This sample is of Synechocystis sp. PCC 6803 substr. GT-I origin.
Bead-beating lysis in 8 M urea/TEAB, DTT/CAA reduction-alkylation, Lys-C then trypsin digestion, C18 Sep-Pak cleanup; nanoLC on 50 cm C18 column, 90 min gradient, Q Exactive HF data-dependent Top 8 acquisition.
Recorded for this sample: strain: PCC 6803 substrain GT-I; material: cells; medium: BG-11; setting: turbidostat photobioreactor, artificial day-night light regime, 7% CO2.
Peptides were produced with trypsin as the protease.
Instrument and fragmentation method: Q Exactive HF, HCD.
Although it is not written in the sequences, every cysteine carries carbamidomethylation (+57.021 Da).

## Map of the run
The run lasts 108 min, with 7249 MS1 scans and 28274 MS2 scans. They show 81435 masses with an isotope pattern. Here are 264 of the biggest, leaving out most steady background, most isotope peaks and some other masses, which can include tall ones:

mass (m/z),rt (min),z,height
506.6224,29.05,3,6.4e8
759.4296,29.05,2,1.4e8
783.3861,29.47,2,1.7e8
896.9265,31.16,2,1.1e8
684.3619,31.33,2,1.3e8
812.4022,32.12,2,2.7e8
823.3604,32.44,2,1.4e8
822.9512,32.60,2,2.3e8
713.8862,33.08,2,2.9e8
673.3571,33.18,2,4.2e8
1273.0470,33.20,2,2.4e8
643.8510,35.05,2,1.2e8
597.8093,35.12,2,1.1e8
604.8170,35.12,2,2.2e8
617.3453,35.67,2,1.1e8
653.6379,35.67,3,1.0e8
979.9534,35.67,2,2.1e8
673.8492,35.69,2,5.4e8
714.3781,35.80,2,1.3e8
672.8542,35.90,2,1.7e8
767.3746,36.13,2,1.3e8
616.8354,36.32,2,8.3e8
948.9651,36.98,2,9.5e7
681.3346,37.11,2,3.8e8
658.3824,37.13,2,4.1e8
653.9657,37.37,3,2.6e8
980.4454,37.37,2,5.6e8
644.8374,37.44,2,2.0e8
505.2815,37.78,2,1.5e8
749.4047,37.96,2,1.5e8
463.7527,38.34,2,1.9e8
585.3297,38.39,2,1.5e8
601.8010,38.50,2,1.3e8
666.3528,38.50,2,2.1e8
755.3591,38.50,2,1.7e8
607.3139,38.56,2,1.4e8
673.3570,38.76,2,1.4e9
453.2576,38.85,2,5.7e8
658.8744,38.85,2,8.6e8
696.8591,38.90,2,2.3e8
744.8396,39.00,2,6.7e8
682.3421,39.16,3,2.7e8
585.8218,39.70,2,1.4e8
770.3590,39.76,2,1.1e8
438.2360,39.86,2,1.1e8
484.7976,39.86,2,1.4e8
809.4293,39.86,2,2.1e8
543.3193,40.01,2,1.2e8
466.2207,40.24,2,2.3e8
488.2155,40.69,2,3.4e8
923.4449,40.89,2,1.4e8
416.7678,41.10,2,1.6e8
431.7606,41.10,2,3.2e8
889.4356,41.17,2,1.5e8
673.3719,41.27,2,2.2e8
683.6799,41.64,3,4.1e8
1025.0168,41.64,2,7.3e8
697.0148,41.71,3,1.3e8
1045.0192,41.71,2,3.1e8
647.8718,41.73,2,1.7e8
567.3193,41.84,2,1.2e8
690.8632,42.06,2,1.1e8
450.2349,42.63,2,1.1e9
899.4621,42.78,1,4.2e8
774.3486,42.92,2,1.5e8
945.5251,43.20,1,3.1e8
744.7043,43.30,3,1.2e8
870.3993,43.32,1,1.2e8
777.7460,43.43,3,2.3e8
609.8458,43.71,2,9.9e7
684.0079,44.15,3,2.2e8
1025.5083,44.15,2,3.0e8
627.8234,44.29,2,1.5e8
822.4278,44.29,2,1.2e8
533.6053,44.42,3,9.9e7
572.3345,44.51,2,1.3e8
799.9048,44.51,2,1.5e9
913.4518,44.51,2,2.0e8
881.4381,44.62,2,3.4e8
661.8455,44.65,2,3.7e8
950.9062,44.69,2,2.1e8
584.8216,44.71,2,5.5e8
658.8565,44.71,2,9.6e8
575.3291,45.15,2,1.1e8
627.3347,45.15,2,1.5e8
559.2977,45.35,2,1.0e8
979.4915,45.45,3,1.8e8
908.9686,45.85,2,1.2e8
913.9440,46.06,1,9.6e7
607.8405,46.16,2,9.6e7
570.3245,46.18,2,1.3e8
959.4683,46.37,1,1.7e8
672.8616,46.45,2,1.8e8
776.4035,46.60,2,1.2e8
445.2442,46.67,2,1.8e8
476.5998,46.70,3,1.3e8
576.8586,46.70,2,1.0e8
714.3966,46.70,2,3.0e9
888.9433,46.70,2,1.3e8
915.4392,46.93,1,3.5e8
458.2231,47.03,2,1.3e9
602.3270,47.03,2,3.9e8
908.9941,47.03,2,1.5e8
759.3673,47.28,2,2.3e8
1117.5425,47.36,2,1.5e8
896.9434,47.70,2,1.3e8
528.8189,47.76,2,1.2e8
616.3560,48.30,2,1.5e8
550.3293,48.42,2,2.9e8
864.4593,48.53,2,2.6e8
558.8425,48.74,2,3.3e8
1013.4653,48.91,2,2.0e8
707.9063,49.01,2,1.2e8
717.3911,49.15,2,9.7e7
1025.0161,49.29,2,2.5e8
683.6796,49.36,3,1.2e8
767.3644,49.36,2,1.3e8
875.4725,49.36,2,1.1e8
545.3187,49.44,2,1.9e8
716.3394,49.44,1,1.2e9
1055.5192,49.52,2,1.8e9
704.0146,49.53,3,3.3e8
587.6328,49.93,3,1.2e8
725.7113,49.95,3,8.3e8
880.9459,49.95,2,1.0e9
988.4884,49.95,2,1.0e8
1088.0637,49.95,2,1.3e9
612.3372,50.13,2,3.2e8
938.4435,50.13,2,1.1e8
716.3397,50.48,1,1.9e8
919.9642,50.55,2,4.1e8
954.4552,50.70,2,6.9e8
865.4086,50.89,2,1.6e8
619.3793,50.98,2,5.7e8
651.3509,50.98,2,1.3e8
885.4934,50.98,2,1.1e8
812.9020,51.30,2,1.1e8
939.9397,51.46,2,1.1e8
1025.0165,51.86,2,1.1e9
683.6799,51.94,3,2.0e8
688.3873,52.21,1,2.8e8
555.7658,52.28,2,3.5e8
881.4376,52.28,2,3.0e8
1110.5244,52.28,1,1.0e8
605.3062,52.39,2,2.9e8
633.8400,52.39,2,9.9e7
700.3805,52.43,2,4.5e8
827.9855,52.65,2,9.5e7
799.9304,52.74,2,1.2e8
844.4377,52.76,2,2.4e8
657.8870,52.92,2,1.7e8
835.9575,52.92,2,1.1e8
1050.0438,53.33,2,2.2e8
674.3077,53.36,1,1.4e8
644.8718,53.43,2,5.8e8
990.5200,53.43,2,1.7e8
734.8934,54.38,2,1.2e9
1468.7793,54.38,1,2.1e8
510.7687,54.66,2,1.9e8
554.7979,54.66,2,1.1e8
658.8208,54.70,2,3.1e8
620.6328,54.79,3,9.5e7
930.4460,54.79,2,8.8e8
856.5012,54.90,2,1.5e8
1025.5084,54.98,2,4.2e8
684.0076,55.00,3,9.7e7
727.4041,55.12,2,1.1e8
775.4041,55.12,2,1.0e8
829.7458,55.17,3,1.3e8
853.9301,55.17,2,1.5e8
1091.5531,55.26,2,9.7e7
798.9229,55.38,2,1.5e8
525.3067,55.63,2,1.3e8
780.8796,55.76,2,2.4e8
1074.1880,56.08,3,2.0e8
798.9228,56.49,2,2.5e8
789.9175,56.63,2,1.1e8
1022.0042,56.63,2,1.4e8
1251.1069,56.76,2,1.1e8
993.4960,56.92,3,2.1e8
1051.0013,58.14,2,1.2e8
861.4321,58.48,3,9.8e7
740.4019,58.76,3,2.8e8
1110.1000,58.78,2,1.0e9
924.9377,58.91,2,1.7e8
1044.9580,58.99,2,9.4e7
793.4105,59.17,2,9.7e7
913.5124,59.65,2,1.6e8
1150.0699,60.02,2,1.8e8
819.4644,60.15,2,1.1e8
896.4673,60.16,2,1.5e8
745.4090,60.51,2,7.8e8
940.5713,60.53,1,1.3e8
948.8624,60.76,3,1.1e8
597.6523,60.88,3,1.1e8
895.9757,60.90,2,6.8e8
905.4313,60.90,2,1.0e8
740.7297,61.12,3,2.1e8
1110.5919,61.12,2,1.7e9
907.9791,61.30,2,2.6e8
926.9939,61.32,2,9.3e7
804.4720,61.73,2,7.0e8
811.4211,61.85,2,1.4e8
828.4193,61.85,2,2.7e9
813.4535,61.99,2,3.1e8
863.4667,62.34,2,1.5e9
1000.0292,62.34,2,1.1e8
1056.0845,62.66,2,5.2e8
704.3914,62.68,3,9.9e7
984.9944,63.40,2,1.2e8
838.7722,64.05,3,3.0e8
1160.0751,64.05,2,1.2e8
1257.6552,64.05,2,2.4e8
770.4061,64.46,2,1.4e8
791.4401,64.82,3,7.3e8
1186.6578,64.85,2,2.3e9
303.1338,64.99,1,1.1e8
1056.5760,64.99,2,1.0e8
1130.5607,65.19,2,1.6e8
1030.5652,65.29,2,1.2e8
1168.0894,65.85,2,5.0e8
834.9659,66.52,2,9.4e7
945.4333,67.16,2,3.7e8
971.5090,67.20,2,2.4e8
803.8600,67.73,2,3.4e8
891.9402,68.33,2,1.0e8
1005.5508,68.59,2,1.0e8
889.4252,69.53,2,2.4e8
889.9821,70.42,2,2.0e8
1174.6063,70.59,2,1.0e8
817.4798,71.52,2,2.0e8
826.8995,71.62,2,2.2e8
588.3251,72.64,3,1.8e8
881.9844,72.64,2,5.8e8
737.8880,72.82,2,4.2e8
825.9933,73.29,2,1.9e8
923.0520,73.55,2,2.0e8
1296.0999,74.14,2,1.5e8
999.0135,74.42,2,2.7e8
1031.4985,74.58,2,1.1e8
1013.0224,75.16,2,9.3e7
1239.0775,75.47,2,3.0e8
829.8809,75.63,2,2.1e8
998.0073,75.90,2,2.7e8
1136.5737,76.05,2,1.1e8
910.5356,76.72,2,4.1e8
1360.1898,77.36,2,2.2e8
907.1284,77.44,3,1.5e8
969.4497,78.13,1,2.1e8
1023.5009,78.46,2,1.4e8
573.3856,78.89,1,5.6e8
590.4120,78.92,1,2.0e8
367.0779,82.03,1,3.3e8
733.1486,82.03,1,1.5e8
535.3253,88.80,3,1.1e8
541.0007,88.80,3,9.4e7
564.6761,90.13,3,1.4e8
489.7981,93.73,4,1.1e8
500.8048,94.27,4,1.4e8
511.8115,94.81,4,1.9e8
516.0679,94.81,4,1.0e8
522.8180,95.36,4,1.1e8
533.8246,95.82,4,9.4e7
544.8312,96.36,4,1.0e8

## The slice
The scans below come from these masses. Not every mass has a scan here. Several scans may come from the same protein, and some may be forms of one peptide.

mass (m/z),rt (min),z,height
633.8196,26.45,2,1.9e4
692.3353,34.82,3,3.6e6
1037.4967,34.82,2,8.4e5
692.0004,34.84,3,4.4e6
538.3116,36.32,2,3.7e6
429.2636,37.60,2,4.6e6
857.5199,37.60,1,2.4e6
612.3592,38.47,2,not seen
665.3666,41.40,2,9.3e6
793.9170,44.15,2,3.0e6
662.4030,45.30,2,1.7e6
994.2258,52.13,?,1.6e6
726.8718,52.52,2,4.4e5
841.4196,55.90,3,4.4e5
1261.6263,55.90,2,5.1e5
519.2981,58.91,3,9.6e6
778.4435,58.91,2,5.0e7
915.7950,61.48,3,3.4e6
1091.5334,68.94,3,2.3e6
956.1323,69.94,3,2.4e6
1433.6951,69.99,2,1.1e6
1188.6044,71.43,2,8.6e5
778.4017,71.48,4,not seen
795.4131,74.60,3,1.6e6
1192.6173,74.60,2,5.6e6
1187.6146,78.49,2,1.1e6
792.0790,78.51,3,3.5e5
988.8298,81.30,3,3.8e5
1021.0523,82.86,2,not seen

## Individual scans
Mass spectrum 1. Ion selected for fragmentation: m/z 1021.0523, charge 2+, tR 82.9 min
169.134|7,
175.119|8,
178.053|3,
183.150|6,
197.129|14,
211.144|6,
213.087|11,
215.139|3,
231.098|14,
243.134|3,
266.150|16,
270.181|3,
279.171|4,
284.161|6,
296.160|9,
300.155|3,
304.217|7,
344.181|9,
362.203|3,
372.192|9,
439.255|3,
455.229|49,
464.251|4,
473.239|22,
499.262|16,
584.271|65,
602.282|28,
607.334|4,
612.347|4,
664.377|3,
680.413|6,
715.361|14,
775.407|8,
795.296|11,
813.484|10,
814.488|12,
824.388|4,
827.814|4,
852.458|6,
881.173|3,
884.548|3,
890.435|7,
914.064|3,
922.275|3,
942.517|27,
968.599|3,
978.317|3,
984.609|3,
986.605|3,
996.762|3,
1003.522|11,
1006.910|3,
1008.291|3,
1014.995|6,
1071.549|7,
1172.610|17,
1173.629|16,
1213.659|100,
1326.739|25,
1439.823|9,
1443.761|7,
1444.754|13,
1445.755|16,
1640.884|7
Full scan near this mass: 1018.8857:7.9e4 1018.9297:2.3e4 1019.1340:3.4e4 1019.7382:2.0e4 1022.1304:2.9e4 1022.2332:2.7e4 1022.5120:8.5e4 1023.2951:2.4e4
Peak annotations: 1213.659 y10, 584.271 b5-H2O, 455.229 b4-H2O, 602.282 b5, 1326.739 y11, 473.239 b4, 499.262 y4, 197.129 int LT-H2O, 231.098 int TE, 715.361 b6, 1003.522 y8, 213.087 int TE-H2O, 1439.823 y12, 344.181 int LTE, 372.192 b3, 775.407 y6, 890.435 y7, 183.150 int LP-CO, 211.144 int LP, 612.347 y5, 607.334 y10++, 362.203 y3, 243.134 int EI, 439.255 int PILD, 215.139 int LT
Interpretation: [-17.0265]-QFLTEILPILDYIHSQK [very high, 99%]

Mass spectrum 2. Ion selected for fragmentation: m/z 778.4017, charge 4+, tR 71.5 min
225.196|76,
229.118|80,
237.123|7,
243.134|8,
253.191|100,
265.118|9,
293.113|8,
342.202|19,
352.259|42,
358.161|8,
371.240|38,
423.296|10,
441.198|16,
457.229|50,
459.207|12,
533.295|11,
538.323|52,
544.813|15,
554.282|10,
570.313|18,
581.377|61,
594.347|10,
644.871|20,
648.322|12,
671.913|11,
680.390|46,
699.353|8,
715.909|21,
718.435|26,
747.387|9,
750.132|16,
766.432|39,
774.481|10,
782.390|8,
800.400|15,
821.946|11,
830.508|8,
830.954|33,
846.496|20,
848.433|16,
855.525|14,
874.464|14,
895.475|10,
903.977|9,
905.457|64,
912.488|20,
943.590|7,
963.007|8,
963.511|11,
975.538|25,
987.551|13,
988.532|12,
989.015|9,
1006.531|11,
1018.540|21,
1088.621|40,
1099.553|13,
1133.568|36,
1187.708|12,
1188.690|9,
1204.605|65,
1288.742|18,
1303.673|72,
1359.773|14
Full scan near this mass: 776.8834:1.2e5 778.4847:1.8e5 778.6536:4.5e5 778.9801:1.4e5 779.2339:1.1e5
Peak annotations: 229.118 b2, 581.377 y5, 457.229 b4, 680.390 y12++, 1088.621 y9, 766.432 y14++, 371.240 y3, 830.954 y15++, 718.435 y6, 975.538 y8, 715.909 y13++, 846.496 y7, 912.488 y16++, 644.871 y11++, 342.202 b3, 570.313 b5, 1288.742 y11, 800.400 b7, 544.813 y9++, 1359.773 y12, 1099.553 b10, 459.207 int DIET, 821.946 y15-H2O++, 963.511 y17++ iso1, 1006.531 y18++, 895.475 b8-H2O, 594.347 y10++, 265.118 int TY, 903.977 y16-NH3++, 243.134 int IE, 963.007 y17++, 358.161 int DIE, 699.353 b6, 782.390 b7-H2O, 293.113 int YE, 237.123 int TY-CO
Interpretation: DLLDIETIDASTYETAATVLEQHPIPVR [very high, 99%]

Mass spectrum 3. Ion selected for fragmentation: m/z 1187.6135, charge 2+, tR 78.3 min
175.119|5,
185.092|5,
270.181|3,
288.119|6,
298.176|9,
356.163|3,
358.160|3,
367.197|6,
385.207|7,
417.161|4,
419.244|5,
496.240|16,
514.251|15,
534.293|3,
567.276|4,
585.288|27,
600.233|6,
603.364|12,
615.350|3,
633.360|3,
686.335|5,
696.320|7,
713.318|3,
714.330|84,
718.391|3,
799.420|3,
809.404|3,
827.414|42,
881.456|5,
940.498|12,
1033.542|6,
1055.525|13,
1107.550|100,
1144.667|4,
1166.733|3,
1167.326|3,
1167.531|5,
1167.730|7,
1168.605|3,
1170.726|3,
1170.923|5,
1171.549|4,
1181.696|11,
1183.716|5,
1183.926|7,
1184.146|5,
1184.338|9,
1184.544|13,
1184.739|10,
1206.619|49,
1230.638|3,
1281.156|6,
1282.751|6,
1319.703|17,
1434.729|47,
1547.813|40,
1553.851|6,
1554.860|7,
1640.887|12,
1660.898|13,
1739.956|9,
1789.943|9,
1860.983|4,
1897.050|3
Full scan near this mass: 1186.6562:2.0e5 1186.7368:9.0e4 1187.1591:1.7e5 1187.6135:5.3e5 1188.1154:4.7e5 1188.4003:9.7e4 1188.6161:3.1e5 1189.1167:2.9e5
Peak annotations: 1107.550 y9, 714.330 b7, 1206.619 y10, 1434.729 y12, 827.414 b8, 1547.813 y13, 585.288 b6, 1319.703 y11, 496.240 b5-H2O, 514.251 b5, 1660.898 y14, 1055.525 b10, 603.364 y5, 940.498 b9, 298.176 b3, 1789.943 y15, 385.207 b4, 696.320 b7-H2O, 288.119 int SEA, 367.197 b4-H2O, 686.335 a7, 881.456 y7, 419.244 y3, 175.119 y1, 185.092 b2, 1860.983 y16, 567.276 b6-H2O, 417.161 int SEAE, 799.420 a8, 1168.605 b11, 270.181 a3, 809.404 b8-H2O, 718.391 y6
Interpretation: [+26.0157]-TGLSEAEIIDIVPEYDAIMLR [high, 85%]

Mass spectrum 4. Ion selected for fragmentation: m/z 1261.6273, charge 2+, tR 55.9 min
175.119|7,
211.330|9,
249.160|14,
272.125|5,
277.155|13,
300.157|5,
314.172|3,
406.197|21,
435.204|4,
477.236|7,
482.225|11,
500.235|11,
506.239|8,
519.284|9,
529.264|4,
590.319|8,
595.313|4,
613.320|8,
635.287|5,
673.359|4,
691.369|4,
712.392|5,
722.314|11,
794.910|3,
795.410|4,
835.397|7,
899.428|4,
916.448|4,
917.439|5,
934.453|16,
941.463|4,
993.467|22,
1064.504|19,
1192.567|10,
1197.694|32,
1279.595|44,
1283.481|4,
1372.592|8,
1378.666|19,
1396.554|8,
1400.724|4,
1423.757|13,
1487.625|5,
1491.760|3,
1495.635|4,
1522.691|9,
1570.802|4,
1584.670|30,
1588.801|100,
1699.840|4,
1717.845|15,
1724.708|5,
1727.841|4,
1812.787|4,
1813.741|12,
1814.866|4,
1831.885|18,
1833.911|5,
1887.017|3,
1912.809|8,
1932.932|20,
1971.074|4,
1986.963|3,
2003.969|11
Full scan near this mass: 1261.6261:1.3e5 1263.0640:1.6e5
Peak annotations: 1588.801 y15, 1279.595 y12, 993.467 y9, 406.197 b3, 1932.932 y18, 1064.504 y10, 1378.666 y13, 1831.885 y17, 934.453 b8, 1717.845 y16, 249.160 a2, 277.155 b2, 722.314 y6, 2003.969 y19, 1192.567 y11, 519.284 b4, 590.319 b5, 506.239 y4, 835.397 y7, 175.119 y1, 635.287 y5, 795.410 y15++ iso1, 435.204 y3, 673.359 b6-H2O, 1570.802 y15-H2O, 691.369 b6, 916.448 y17++, 1814.866 y17-NH3, 1699.840 y16-H2O, 314.172 int ELA, 1491.760 y14, 794.910 y15++
Interpretation: YIELATNEPIVSQAGTLSEAMER [very high, 99%]

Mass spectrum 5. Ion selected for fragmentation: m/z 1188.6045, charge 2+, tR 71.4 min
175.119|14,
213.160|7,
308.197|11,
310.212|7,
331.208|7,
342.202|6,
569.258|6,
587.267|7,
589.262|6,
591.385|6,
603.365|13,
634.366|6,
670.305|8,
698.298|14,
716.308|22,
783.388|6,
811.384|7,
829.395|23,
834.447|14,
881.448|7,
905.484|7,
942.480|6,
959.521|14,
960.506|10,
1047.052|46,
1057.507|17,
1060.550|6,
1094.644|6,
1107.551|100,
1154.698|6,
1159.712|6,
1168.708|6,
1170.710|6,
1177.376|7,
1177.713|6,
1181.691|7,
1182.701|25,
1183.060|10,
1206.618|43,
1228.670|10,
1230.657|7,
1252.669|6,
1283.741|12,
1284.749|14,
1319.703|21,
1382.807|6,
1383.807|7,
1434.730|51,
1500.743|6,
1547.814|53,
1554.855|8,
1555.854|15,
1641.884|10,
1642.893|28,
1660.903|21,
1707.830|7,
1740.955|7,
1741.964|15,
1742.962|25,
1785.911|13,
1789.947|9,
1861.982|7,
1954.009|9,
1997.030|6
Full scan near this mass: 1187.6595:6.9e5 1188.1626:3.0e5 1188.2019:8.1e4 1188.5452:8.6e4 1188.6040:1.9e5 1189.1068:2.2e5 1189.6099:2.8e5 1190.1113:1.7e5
Peak annotations: 1107.551 y9, 1547.814 y13, 1434.730 y12, 1206.618 y10, 1642.893 y14-H2O, 829.395 b8, 716.308 b7, 1319.703 y11, 1660.903 y14, 1057.507 b10, 698.298 b7-H2O, 175.119 y1, 603.365 y5, 1789.947 y15, 587.267 b6, 881.448 y7, 213.160 int IV, 811.384 b8-H2O, 310.212 int IVP, 342.202 int IID, 942.480 b9, 569.258 b6-H2O
Interpretation: TGLS[+27.9949]EAEIIDIVPEYDAIMLR [low, 50%]; T[+27.9949]GLSEAEIIDIVPEYDAIMLR [very low, 30%]
Localization is not certain.

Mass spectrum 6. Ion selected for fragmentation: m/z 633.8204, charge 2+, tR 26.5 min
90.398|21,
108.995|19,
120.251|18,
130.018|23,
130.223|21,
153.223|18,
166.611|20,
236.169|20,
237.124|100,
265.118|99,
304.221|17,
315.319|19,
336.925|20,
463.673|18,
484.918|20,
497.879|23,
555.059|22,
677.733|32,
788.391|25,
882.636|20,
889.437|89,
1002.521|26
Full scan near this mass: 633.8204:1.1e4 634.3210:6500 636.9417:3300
Peak annotations: 237.124 a2, 265.118 b2, 889.437 y8, 1002.521 y9, 788.391 y7
Interpretation: TYLTTGPQETR [high, 90%]

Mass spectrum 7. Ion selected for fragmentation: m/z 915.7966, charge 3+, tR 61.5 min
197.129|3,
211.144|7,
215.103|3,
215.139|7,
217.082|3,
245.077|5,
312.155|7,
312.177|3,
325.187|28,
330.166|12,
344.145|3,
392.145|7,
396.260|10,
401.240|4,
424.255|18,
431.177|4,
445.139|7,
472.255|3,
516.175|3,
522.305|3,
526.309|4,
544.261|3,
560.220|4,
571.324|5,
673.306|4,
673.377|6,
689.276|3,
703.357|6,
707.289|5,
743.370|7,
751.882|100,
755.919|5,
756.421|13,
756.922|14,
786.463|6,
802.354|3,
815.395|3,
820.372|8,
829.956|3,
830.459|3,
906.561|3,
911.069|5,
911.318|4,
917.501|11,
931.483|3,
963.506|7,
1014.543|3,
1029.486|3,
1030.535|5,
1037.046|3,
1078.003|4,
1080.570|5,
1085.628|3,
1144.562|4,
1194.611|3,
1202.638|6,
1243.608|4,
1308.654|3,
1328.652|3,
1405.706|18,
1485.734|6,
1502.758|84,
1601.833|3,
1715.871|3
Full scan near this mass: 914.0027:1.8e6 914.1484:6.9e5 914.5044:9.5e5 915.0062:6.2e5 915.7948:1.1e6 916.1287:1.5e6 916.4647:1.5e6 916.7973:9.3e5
Peak annotations: 751.882 y12++, 1502.758 y12, 325.187 int PIN, 1405.706 y11, 424.255 int PINV, 330.166 b3, 917.501 y7, 820.372 b7, 215.139 b2, 963.506 y16++, 211.144 int PI, 743.370 y12-NH3++, 312.155 b3-H2O, 392.145 int DEF, 703.357 y11++, 786.463 y6, 673.377 y5, 1485.734 y12-NH3, 1080.570 y8, 245.077 int DE, 1144.562 b10, 526.309 y4, 673.306 b6, 431.177 int TDVD, 544.261 b5, 1715.871 y14, 1308.654 y10, 217.082 int TD, 472.255 int FPIN, 1601.833 y13, 344.145 int VDE, 197.129 b2-H2O, 312.177 y2, 215.103 int DV, 1037.046 y17++, 1194.611 y9
Interpretation: ITDVDEFPINVPPNNYMLFTLHR [very high, 99%]

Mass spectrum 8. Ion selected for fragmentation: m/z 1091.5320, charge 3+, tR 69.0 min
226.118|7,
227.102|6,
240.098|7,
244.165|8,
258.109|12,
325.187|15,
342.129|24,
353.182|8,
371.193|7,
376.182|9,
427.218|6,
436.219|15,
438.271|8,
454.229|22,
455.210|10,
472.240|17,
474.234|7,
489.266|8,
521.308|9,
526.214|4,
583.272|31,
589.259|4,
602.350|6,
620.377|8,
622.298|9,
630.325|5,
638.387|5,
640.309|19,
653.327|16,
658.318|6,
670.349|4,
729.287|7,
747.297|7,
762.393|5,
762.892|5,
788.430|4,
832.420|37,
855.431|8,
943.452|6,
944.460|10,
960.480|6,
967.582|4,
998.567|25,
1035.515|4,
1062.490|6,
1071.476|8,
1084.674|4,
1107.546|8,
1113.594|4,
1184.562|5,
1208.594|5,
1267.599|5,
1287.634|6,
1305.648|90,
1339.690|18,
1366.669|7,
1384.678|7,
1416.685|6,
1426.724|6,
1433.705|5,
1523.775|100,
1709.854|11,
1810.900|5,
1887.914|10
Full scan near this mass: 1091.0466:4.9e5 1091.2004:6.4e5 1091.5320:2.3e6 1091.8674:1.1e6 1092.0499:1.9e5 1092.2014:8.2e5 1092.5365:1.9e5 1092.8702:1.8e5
Peak annotations: 1305.648 y11, 832.420 y7, 583.272 int PEDLQ, 342.129 int PED, 454.229 int DLQP, 653.327 y11++, 325.187 int PQV, 944.460 y16++, 1887.914 y16, 455.210 int PEDL, 1107.546 y9, 1071.476 b9, 438.271 int PQVL, 244.165 y2, 1366.669 b12-H2O, 474.234 int QPTF, 747.297 b6, 1384.678 b12, 729.287 b6-H2O, 427.218 int TVPE, 1287.634 y11-H2O, 943.452 y8-NH3, 960.480 y8, 1416.685 y12-NH3, 1208.594 y10, 1433.705 y12, 638.387 int PQVLTV, 1184.562 b10, 1267.599 b11-H2O, 589.259 int PFSEQ, 1035.515 y18-H2O++
Interpretation: TYGDYFPQVLTVPEDLQPTFQPFSEQPK via the M+1 peak [high, 90%]

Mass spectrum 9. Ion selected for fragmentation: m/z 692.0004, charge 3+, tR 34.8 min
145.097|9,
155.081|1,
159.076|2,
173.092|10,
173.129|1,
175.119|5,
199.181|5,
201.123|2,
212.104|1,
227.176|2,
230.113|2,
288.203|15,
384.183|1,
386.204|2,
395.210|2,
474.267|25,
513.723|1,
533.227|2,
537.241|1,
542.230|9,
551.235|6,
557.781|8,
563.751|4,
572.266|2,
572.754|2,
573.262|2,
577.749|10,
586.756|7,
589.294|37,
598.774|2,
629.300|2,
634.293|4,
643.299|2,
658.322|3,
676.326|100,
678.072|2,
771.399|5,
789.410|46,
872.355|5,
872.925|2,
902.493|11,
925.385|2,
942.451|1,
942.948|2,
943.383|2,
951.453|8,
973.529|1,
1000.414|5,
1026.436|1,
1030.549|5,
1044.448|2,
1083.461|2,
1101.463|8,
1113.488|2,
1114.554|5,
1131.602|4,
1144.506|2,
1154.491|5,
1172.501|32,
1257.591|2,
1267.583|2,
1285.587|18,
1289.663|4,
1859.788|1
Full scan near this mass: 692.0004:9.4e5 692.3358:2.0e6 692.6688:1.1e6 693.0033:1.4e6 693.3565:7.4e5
Peak annotations: 676.326 y6, 789.410 y7, 589.294 y5, 1172.501 b13, 474.267 y4, 1285.587 b14, 288.203 y2, 902.493 y8, 577.749 b13-H2O++, 173.092 b2, 145.097 a2, 542.230 b12-H2O++, 1101.463 b12, 951.453 y19++, 586.756 b13++, 551.235 b12++, 1030.549 y10, 771.399 y7-H2O, 872.355 b9, 1154.491 b13-H2O, 199.181 int LL-CO, 175.119 y1, 634.293 b14-H2O++, 1131.602 y11, 1289.663 y13, 658.322 y6-H2O, 395.210 y7++, 943.383 b10, 201.123 int LS, 1044.448 b11, 1257.591 a14, 942.948 y19-NH3++, 1144.506 a13, 572.266 y5-NH3, 159.076 int TG, 230.113 b3, 925.385 b10-H2O, 386.204 y7-H2O++, 643.299 b14++, 1267.583 b14-H2O, 1083.461 b12-H2O, 227.176 int LL, 1026.436 b11-H2O, 173.129 int LS-CO, 973.529 y9, 212.104 b3-H2O, 942.451 y19-H2O++, 513.723 b11-H2O++, 155.081 b2-H2O
Interpretation: ATGTMGEHSATGALLSN[+0.9840]GEIR [very high, 99%]

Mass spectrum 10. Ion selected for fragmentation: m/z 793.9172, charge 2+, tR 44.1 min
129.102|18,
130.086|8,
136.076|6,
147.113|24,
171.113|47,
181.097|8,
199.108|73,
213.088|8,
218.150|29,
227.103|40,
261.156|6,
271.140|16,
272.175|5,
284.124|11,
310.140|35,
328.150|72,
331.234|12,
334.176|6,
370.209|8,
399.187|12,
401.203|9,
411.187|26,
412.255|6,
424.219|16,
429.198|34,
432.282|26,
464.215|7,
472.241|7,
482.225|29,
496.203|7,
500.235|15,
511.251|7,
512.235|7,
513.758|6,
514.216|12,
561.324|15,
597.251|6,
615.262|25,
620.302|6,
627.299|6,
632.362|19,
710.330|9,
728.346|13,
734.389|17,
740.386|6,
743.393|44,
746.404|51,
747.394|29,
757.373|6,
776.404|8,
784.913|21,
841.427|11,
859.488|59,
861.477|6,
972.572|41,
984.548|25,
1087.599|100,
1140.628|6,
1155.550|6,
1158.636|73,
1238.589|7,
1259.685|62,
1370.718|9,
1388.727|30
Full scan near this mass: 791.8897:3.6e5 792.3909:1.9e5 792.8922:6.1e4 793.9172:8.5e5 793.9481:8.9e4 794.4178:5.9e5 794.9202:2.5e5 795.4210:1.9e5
Peak annotations: 1087.599 y10, 1158.636 y11, 199.108 b2, 328.150 b3, 1259.685 y12, 859.488 y8, 746.404 y7, 171.113 a2, 743.393 y14++, 972.572 y9, 227.103 int PE, 310.140 b3-H2O, 429.198 b4, 1388.727 y13, 482.225 b5-H2O, 218.150 y2, 432.282 y4, 411.187 b4-H2O, 615.262 b6, 147.113 y1, 784.913 prec-H2O++, 632.362 y6, 129.102 y1-H2O, 734.389 y14-H2O++, 500.235 b5, 561.324 y5, 728.346 b7, 331.234 y3, 399.187 int PETA, 514.216 int PETAN[+0.9840], 841.427 b8, 401.203 a4, 1370.718 y13-H2O, 710.330 b7-H2O, 130.086 y1-NH3, 181.097 b2-H2O, 472.241 a5, 1238.589 b12-H2O, 1155.550 b11, 1140.628 y11-H2O, 412.255 int LINA, 627.299 int PETAN[+0.9840]L, 597.251 b6-H2O
Interpretation: TPETAN[+0.9840]LINAETLAK [very high, 99%]

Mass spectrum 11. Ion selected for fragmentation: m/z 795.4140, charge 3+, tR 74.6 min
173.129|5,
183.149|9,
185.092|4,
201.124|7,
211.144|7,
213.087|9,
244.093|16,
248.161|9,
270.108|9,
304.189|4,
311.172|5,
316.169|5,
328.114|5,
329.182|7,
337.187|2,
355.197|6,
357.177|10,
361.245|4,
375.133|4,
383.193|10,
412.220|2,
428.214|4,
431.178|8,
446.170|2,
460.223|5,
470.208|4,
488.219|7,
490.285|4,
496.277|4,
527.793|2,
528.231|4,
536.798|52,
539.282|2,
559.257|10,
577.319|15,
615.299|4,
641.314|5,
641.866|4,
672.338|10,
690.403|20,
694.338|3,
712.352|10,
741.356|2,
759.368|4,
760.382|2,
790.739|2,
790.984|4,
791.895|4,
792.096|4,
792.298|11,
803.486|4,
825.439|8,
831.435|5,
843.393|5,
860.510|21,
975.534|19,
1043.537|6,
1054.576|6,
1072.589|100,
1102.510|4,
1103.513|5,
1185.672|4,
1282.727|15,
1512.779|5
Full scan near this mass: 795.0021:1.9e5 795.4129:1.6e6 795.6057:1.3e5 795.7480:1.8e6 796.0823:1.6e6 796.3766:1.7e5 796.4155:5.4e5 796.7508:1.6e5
Peak annotations: 1072.589 y10, 536.798 y10++, 860.510 y8, 690.403 y6, 975.534 y9, 244.093 b3, 577.319 y5, 1282.727 y12, 357.177 b4, 559.257 b6, 672.338 b7, 383.193 int LPDG, 213.087 int DP, 183.149 int PL-CO, 270.108 int PDG, 248.161 y2, 431.178 int SLDD, 201.124 int LS, 329.182 a4, 488.219 b5, 211.144 int PL, 1054.576 y10-H2O, 328.114 int DDP, 460.223 a5, 173.129 int LS-CO, 1512.779 y14, 316.169 int AIM, 641.866 y12++, 361.245 y3, 185.092 int DP-CO, 496.277 int PDGLL, 759.368 b8, 803.486 y7, 1185.672 y11, 490.285 y4, 470.208 b5-H2O, 1102.510 b11, 741.356 b8-H2O, 527.793 y10-H2O++
Interpretation: GDAIMALSLDDPLPDGLLSEITK [very high, 99%]

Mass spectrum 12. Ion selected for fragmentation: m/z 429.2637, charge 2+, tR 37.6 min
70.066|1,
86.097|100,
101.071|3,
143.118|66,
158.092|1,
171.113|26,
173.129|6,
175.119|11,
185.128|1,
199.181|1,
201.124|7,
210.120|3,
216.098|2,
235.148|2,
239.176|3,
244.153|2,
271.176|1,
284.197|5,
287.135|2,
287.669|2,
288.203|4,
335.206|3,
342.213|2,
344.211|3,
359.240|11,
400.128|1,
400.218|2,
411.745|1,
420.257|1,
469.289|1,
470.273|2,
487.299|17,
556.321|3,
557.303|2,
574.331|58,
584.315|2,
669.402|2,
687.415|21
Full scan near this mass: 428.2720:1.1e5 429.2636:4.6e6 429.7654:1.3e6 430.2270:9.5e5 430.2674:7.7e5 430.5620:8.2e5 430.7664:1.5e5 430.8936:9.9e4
Peak annotations: 86.097 imm(L/I), 143.118 a2, 574.331 y5, 171.113 b2, 687.415 y6, 487.299 y4, 175.119 y1, 359.240 y3, 201.124 int LS, 173.129 int LS-CO, 284.197 b3, 288.203 y2, 335.206 y6-H2O++, 556.321 y5-H2O, 344.211 y6++, 101.071 imm(Q), 557.303 y5-NH3, 470.273 y4-NH3, 216.098 int SQ, 287.135 int SQA, 244.153 y4++, 669.402 y6-H2O, 342.213 y3-NH3, 400.218 int LSQA, 287.669 y5++, 420.257 prec-H2O++, 271.176 y2-NH3, 185.128 int AL, 158.092 y1-NH3, 469.289 y4-H2O
Interpretation: GLLSQALR [very high, 99%]

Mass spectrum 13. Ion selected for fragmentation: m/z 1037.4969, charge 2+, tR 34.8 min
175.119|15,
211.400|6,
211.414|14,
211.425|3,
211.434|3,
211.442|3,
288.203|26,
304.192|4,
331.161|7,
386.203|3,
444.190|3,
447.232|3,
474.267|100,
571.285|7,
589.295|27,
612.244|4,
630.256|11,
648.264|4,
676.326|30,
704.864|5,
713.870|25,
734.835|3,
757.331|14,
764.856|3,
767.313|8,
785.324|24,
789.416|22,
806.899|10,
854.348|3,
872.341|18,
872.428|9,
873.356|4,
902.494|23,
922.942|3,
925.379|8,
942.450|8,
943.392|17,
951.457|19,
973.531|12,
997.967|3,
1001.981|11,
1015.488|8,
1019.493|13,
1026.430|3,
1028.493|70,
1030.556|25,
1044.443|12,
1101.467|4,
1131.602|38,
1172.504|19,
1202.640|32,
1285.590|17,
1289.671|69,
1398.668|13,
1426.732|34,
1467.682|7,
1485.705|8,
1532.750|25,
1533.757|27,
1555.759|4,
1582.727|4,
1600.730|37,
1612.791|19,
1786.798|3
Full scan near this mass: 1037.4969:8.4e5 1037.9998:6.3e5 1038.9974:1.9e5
Same neutral mass as scan 9, at another charge and at about the same time. Shared peaks include that scan's y6, y7, y8, y9, y10, y11, y13 and y19++.
Peak annotations: 474.267 y4, 1028.493 prec-H2O++, 1289.671 y13, 1131.602 y11, 1600.730 b17, 1426.732 y14, 1202.640 y12, 676.326 y6, 589.295 y5, 288.203 y2, 1030.556 y10, 713.870 y14++, 785.324 b8, 902.494 y8, 789.416 y7, 1172.504 b13, 951.457 y19++, 1612.791 y16, 1285.590 b14, 943.392 b10, 175.119 y1, 757.331 a8, 1398.668 b15, 973.531 y9, 1044.443 b11, 1001.981 y20++, 630.256 b7-H2O, 806.899 y16++, 872.428 y17++, 1485.705 b16, 925.379 b10-H2O, 942.450 y19-H2O++, 767.313 b8-H2O, 571.285 y5-H2O, 331.161 b4, 1467.682 b16-H2O, 704.864 y14-H2O++, 1101.467 b12, 648.264 b7, 1555.759 y15, 1582.727 b17-H2O, 1026.430 b11-H2O, 854.348 b9-H2O, 444.190 b5-H2O, 1786.798 b19, 922.942 y18++
Interpretation: ATGTMGEHSATGALLSN[+0.9840]GEIR [very high, 99%]

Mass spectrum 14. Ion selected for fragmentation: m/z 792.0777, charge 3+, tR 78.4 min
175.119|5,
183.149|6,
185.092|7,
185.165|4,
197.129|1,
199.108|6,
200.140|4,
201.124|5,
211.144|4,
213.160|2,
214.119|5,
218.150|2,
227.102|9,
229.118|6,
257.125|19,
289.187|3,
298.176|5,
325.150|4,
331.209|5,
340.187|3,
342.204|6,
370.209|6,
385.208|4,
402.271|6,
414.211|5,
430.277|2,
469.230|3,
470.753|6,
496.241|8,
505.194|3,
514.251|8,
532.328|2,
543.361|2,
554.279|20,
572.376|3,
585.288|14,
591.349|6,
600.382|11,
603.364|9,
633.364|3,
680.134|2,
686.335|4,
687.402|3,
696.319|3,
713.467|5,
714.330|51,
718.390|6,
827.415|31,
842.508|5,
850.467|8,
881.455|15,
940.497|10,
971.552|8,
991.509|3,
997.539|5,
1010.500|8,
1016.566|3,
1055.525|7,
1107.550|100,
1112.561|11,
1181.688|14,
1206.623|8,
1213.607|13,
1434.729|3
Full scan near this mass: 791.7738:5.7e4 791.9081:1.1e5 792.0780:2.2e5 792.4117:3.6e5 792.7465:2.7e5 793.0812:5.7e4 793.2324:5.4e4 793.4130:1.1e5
Same neutral mass as scan 3, in a different charge state and at about the same time. Recurring here: that scan's b10, y1, y5, y6, y7, y9, y10 and y12.
Peak annotations: 1107.550 y9, 714.330 b7, 827.415 b8, 554.279 y9++, 881.455 y7, 585.288 b6, 940.497 b9, 227.102 int PE, 603.364 y5, 496.241 b5-H2O, 514.251 b5, 1010.500 y8, 1206.623 y10, 1055.525 b10, 185.092 b2, 229.118 int ID, 199.108 int PE-CO, 342.204 int IID, 718.390 y6, 175.119 y1, 201.124 int LS, 298.176 b3, 385.208 b4, 686.335 a7, 185.165 int IV-CO, 696.319 b7-H2O, 1434.729 y12, 505.194 int PEYD, 532.328 y4, 213.160 int IV, 197.129 int VP
Interpretation: [+26.0157]-TGLSEAEIIDIVPEYDAIMLR [high, 85%]

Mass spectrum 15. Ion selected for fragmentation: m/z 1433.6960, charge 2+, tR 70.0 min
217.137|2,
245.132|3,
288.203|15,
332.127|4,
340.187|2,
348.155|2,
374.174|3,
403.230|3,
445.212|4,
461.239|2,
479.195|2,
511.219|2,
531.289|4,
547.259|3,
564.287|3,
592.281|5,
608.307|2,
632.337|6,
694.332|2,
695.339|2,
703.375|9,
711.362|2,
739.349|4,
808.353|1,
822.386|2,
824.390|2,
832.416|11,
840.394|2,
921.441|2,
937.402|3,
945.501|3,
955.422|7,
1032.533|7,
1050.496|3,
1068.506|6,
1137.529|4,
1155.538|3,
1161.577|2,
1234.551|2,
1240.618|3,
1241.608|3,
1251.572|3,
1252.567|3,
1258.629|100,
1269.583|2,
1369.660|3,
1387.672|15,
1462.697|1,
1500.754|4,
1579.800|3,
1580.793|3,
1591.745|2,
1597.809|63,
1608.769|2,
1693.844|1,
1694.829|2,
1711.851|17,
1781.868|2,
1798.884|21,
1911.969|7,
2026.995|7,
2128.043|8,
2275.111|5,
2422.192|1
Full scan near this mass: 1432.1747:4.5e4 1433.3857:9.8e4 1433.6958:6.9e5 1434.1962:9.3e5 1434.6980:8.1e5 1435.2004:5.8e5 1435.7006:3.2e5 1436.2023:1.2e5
Peak annotations: 1258.629 y11, 1597.809 y14, 1798.884 y16, 1711.851 y15, 1387.672 y12, 288.203 y2, 832.416 y7, 703.375 y6, 2128.043 y19, 1032.533 y9, 2026.995 y18, 955.422 b8, 1911.969 y17, 1068.506 b9, 632.337 y5, 2275.111 y20, 592.281 b5, 445.212 b4, 1500.754 y13, 1137.529 b10-H2O, 531.289 y4, 739.349 b6, 332.127 int MEA, 945.501 y8, 1050.496 b9-H2O, 245.132 b2, 374.174 b3, 1580.793 y14-NH3, 1241.608 y11-NH3, 1240.618 y11-H2O, 1252.567 b11-NH3, 1369.660 y12-H2O, 1251.572 b11-H2O, 1155.538 b10, 564.287 a5, 403.230 y3, 1579.800 y14-H2O, 1269.583 b11, 217.137 a2, 1694.829 y15-NH3, 840.394 b7, 479.195 int MEAF, 348.155 int EAF, 822.386 b7-H2O, 1591.745 b14-NH3, 511.219 int FFTD, 340.187 int PLE, 1161.577 y10, 1608.769 b14, 1781.868 y16-NH3, 1693.844 y15-H2O, 1462.697 b13-NH3, 2422.192 y21
Interpretation: LMEAFFTDLSNPLEPESIEATQDLR [very high, 99%]

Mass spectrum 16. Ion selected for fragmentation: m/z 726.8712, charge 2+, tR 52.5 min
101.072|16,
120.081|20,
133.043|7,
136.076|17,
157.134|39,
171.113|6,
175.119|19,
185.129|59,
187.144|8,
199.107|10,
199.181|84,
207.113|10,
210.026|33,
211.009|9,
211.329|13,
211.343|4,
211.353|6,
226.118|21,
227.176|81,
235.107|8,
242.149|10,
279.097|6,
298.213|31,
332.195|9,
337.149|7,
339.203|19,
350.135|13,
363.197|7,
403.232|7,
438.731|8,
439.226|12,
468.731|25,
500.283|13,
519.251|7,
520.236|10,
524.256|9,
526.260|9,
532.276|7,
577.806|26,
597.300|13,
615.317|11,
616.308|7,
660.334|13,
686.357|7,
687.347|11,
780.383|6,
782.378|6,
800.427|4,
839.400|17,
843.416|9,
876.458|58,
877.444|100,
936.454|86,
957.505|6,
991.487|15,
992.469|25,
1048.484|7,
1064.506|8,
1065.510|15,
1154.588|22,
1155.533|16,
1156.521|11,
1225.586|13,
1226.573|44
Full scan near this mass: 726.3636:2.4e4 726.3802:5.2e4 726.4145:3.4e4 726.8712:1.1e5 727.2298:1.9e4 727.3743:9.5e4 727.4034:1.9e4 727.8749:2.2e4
Peak annotations: 877.444 y7, 199.181 a2, 227.176 b2, 1226.573 y10, 298.213 b3, 992.469 y8, 120.081 imm(F), 175.119 y1, 136.076 imm(Y), 1155.533 y9, 350.135 int AYD, 439.226 y7++, 615.317 y5-H2O, 520.236 y4, 780.383 y6
Interpretation: LLAYDPFISQ[+0.9840]ER [high, 90%]

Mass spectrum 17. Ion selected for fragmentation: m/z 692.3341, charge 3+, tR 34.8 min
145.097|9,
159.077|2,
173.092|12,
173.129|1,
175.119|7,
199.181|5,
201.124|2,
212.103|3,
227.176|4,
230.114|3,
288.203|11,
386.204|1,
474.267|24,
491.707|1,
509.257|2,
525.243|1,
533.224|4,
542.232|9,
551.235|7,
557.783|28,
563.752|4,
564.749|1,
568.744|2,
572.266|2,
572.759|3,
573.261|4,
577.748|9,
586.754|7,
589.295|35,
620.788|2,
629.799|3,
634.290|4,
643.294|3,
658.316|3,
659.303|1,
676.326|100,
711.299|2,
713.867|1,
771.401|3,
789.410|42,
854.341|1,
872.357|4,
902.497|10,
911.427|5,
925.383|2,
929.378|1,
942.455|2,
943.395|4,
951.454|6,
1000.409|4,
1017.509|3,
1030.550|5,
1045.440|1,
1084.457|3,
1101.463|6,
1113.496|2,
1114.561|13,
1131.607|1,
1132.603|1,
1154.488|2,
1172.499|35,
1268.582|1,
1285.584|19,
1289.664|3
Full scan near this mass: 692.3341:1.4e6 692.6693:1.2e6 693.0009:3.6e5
Peak annotations: 676.326 y6, 789.410 y7, 589.295 y5, 1172.499 b13, 474.267 y4, 1285.584 b14, 173.092 b2, 288.203 y2, 902.497 y8, 145.097 a2, 542.232 b12-H2O++, 577.748 b13-H2O++, 175.119 y1, 586.754 b13++, 551.235 b12++, 1101.463 b12, 951.454 y19++, 199.181 int LL-CO, 1030.550 y10, 634.290 b14-H2O++, 943.395 b10, 227.176 int LL, 872.357 b9, 230.114 b3, 771.401 y7-H2O, 658.316 y6-H2O, 643.294 b14++, 1289.664 y13, 212.103 b3-H2O, 201.124 int LS, 1154.488 b13-H2O, 572.266 y5-NH3, 159.077 int TG, 925.383 b10-H2O, 942.455 y19-H2O++, 1132.603 y11 iso1, 1131.607 y11, 659.303 y6-NH3, 854.341 b9-H2O, 713.867 y14++, 173.129 int LS-CO, 386.204 y7-H2O++
Interpretation: ATGTMGEHSATGALLSN[+0.9840]GEIR via the M+1 peak [high, 90%]

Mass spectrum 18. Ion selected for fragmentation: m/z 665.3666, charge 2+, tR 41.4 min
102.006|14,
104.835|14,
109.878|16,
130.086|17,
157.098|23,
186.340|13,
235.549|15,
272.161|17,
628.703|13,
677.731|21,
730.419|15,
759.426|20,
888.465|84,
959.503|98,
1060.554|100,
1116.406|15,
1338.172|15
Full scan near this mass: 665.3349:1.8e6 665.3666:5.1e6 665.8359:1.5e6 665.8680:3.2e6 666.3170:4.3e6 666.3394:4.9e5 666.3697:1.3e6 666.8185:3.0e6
Peak annotations: 1060.554 y9, 959.503 y8, 888.465 y7, 157.098 b2, 759.426 y6, 130.086 y1-NH3, 272.161 int GLT
Interpretation: VGLTAEEQELIK [high, 90%]

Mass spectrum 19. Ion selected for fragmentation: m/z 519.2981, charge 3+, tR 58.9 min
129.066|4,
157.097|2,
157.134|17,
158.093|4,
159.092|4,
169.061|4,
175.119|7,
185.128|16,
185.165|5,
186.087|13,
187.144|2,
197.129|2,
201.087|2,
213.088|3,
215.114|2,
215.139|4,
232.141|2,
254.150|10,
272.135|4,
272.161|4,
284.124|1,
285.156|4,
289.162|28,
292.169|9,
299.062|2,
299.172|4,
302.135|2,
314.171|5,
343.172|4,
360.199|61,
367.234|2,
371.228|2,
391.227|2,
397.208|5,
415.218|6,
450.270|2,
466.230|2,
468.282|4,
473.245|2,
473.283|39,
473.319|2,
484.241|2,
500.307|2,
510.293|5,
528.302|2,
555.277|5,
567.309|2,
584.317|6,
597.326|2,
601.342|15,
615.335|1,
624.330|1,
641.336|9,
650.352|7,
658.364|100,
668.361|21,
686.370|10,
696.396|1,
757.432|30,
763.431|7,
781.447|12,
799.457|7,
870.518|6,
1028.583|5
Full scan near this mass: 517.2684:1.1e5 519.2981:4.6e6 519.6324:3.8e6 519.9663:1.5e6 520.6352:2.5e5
Peak annotations: 658.364 y7, 360.199 y4, 473.283 y5, 757.432 y8, 289.162 y3, 668.361 b7-H2O, 157.134 a2, 185.128 b2, 601.342 y6, 186.087 int GQ, 781.447 b8-H2O, 254.150 int TLG-H2O, 686.370 b7, 641.336 y7-NH3, 799.457 b8, 175.119 y1, 870.518 y9, 584.317 y6-NH3, 415.218 b4, 397.208 b4-H2O, 510.293 b5-H2O, 1028.583 y11, 314.171 b3, 343.172 y4-NH3, 299.172 int GQL, 215.139 int TL, 129.066 int AG, 158.093 y1-NH3, 285.156 int VGQ, 272.135 y3-NH3, 272.161 int TLG, 187.144 int TL-CO, 302.135 int AET, 528.302 b5, 201.087 int AE, 232.141 y2, 157.097 int VG, 500.307 a5, 567.309 b6-H2O, 371.228 int GTLV, 215.114 y2-NH3, 197.129 int TL-H2O, 284.124 int AET-H2O
Interpretation: LAETLGTLVGQLAGGR [very high, 99%]

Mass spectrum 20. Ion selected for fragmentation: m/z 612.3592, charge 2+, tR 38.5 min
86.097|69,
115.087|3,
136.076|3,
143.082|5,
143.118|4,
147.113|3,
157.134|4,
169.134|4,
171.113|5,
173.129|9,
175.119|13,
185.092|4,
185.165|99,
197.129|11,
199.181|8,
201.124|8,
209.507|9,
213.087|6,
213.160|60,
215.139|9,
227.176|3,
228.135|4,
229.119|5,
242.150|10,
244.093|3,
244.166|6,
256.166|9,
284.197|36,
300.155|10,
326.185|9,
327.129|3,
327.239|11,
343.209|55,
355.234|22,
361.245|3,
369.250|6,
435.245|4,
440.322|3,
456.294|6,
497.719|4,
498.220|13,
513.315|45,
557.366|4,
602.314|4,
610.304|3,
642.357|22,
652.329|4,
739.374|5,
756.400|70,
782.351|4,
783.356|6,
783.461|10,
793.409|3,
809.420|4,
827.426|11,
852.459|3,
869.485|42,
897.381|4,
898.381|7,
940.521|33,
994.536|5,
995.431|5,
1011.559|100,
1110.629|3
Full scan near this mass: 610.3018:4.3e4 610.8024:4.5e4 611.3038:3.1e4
Peak annotations: 1011.559 y10, 185.165 a2, 756.400 y7, 86.097 imm(L/I), 213.160 b2, 343.209 y3, 513.315 y5, 869.485 y8, 284.197 b3, 940.521 y9, 355.234 b4, 642.357 y6, 175.119 y1, 327.239 a4, 300.155 int EGI, 242.150 int VAA, 256.166 int AAL, 326.185 y3-NH3, 456.294 y4, 171.113 int VA, 739.374 y7-NH3, 994.536 y10-NH3, 143.082 int AA, 228.135 int LN, 143.118 int VA-CO, 435.245 y8++, 1110.629 y11, 852.459 y8-NH3, 115.087 int AA-CO, 244.093 int NE
Interpretation: LVAALNEGIPAR [very high, 99%]

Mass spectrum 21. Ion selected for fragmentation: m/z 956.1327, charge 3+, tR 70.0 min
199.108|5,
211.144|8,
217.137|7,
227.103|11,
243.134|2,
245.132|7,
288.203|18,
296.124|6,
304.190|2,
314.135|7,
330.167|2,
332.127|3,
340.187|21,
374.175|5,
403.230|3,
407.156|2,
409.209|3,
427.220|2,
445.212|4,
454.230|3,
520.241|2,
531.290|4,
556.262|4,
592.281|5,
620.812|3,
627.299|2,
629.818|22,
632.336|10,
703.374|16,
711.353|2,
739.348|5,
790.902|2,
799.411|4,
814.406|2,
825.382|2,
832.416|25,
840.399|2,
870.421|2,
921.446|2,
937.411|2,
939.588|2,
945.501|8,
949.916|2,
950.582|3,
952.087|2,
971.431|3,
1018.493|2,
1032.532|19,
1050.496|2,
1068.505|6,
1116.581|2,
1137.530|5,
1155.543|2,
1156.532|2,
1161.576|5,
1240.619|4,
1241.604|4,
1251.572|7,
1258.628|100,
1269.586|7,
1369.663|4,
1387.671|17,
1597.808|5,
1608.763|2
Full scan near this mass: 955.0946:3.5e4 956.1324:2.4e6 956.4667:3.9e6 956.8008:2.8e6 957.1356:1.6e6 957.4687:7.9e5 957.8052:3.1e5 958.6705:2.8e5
The same neutral mass as scan 15, at another charge and at about the same time. The peaks in common include that scan's y6, y7, y8, y9, y10, y11, y12 and y14.
Peak annotations: 1258.628 y11, 832.416 y7, 629.818 y11++, 340.187 int PLE, 1032.532 y9, 288.203 y2, 1387.671 y12, 703.374 y6, 227.103 int EP, 632.336 y5, 945.501 y8, 211.144 int PL, 1251.572 b11-H2O, 245.132 b2, 1269.586 b11, 314.135 int PES, 217.137 a2, 1068.505 b9, 296.124 int PES-H2O, 1161.576 y10, 199.108 int EP-CO, 739.348 b6, 592.281 b5, 1597.808 y14, 1137.530 b10-H2O, 374.175 b3, 531.290 y4, 445.212 b4, 1241.604 y11-NH3, 799.411 y14++, 1240.619 y11-H2O, 1369.663 y12-H2O, 556.262 int PESIE, 620.812 y11-H2O++, 454.230 int NPLE, 403.230 y3, 332.127 int MEA, 1155.543 b10, 427.220 int PESI, 840.399 b7, 814.406 y7-H2O, 1608.763 b14, 1050.496 b9-H2O, 243.134 int LE, 790.902 y14-NH3++, 937.411 b8-H2O, 627.299 int PESIEA, 330.167 int TDL, 711.353 a6
Interpretation: LMEAFFTDLSNPLEPESIEATQDLR [very high, 99%]

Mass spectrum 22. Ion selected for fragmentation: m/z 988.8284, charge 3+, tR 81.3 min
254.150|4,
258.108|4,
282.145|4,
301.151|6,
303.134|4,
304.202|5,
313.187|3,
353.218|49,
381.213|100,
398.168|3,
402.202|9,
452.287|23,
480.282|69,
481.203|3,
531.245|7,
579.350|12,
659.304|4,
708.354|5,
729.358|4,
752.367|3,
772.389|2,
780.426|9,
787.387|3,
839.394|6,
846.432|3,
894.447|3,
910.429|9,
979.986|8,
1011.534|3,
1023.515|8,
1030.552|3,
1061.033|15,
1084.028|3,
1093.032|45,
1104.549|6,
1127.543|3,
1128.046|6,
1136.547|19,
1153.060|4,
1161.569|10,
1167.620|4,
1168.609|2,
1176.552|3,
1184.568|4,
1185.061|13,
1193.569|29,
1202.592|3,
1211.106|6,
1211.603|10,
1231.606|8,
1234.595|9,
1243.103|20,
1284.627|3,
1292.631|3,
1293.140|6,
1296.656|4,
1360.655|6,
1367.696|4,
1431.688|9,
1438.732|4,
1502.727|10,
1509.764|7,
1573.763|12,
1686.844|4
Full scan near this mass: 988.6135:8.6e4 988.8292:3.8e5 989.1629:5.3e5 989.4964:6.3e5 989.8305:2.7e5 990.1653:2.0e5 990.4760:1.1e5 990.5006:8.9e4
Peak annotations: 381.213 b4, 480.282 b5, 353.218 a4, 1093.032 y21++, 1193.569 y23++, 452.287 a5, 1243.103 y24++, 1136.547 y22++, 1061.033 y21-CH4SO++, 1185.061 y23-NH3++, 1573.763 y15, 579.350 b6, 1161.569 y23-CH4SO++, 1502.727 y14, 1211.603 y24-CH4SO++ iso1, 910.429 y8, 1431.688 y13, 780.426 b8, 1234.595 y24-NH3++, 1231.606 y11, 1023.515 y9, 979.986 y19++, 1509.764 y15-CH4SO, 1104.549 y22-CH4SO++, 1128.046 y22-H2O++ iso1, 1360.655 y12, 1211.106 y24-CH4SO++, 301.151 int VNS, 1293.140 y25++ iso1, 839.394 y7, 708.354 y6, 282.145 b3, 1367.696 y13-CH4SO, 1167.620 y11-CH4SO, 1438.732 y14-CH4SO, 1184.568 y23-H2O++, 254.150 a3, 1686.844 y16, 1296.656 y12-CH4SO, 894.447 y17++, 313.187 int VVN, 787.387 y15++, 1292.631 y25++, 1084.028 y21-H2O++, 846.432 y8-CH4SO, 1127.543 y22-H2O++, 1030.552 y10-CH4SO, 1202.592 b24++, 398.168 int PEGN
Interpretation: [-17.0265]-QGIVVVNSPEGNTIAAAEHALAMM[+15.9949]MALAR [low, 55%]; [-17.0265]-QGIVVVNSPEGNTIAAAEHALAMMM[+15.9949]ALAR [low, 40%]
Localization is not certain.

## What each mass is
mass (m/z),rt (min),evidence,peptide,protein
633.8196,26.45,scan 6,TYLTTGPQETR,ychF
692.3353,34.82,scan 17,ATGTMGEHSATGALLSN[+0.9840]GEIR via the M+1 peak,serA
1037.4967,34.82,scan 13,ATGTMGEHSATGALLSN[+0.9840]GEIR,serA
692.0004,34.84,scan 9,ATGTMGEHSATGALLSN[+0.9840]GEIR,serA
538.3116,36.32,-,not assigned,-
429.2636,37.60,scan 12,GLLSQALR,serA
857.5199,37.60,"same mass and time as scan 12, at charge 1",GLLSQALR,serA
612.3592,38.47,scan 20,LVAALNEGIPAR,ychF
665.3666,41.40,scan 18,VGLTAEEQELIK,ychF
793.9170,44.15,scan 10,TPETAN[+0.9840]LINAETLAK,serA
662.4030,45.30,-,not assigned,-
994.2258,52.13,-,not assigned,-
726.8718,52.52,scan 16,LLAYDPFISQ[+0.9840]ER,serA
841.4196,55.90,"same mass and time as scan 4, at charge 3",YIELATNEPIVSQAGTLSEAMER,Uncharacterized protein (Q6ZEF5)
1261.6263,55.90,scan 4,YIELATNEPIVSQAGTLSEAMER,Uncharacterized protein (Q6ZEF5)
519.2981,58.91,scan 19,LAETLGTLVGQLAGGR,serA
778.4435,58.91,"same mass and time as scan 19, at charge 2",LAETLGTLVGQLAGGR,serA
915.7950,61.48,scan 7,ITDVDEFPINVPPNNYMLFTLHR,serA
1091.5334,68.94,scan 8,TYGDYFPQVLTVPEDLQPTFQPFSEQPK via the M+1 peak,Uncharacterized protein (Q6ZEA8)
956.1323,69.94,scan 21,LMEAFFTDLSNPLEPESIEATQDLR,Slr1240 protein (P73497)
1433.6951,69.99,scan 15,LMEAFFTDLSNPLEPESIEATQDLR,Slr1240 protein (P73497)
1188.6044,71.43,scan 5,TGLS[+27.9949]EAEIIDIVPEYDAIMLR (only a guess),"serA, if the peptide is right"
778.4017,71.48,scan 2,DLLDIETIDASTYETAATVLEQHPIPVR,Uncharacterized protein (Q6ZEA8)
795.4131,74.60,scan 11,GDAIMALSLDDPLPDGLLSEITK,serA
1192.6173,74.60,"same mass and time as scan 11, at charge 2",GDAIMALSLDDPLPDGLLSEITK,serA
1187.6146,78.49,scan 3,[+26.0157]-TGLSEAEIIDIVPEYDAIMLR,serA
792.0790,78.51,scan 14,[+26.0157]-TGLSEAEIIDIVPEYDAIMLR,serA
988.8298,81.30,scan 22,[-17.0265]-QGIVVVNSPEGNTIAAAEHALAMM[+15.9949]MALAR (site uncertain),serA
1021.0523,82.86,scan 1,[-17.0265]-QFLTEILPILDYIHSQK,spkB

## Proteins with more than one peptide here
- Scans 2 and 8: 2 peptides of Uncharacterized protein (sll7090, Q6ZEA8). These scans cover residues 684-711 and 883-910 of its 979 residues.
- Scans 3, 7, 9, 10, 11, 12, 13, 14, 16, 17, 19 and 22: 9 peptides of D-3-phosphoglycerate dehydrogenase (serA, P73821). These scans cover residues 56-76, 113-141, 193-204, 232-246, 357-372, 400-407, 445-488 and 520-542 of its 554 residues. Scan 5 may belong here too.
- Scans 6, 18 and 20: 3 peptides of Ribosome-binding ATPase YchF (ychF, P73886). These scans cover residues 167-178, 180-191 and 281-291 of its 363 residues.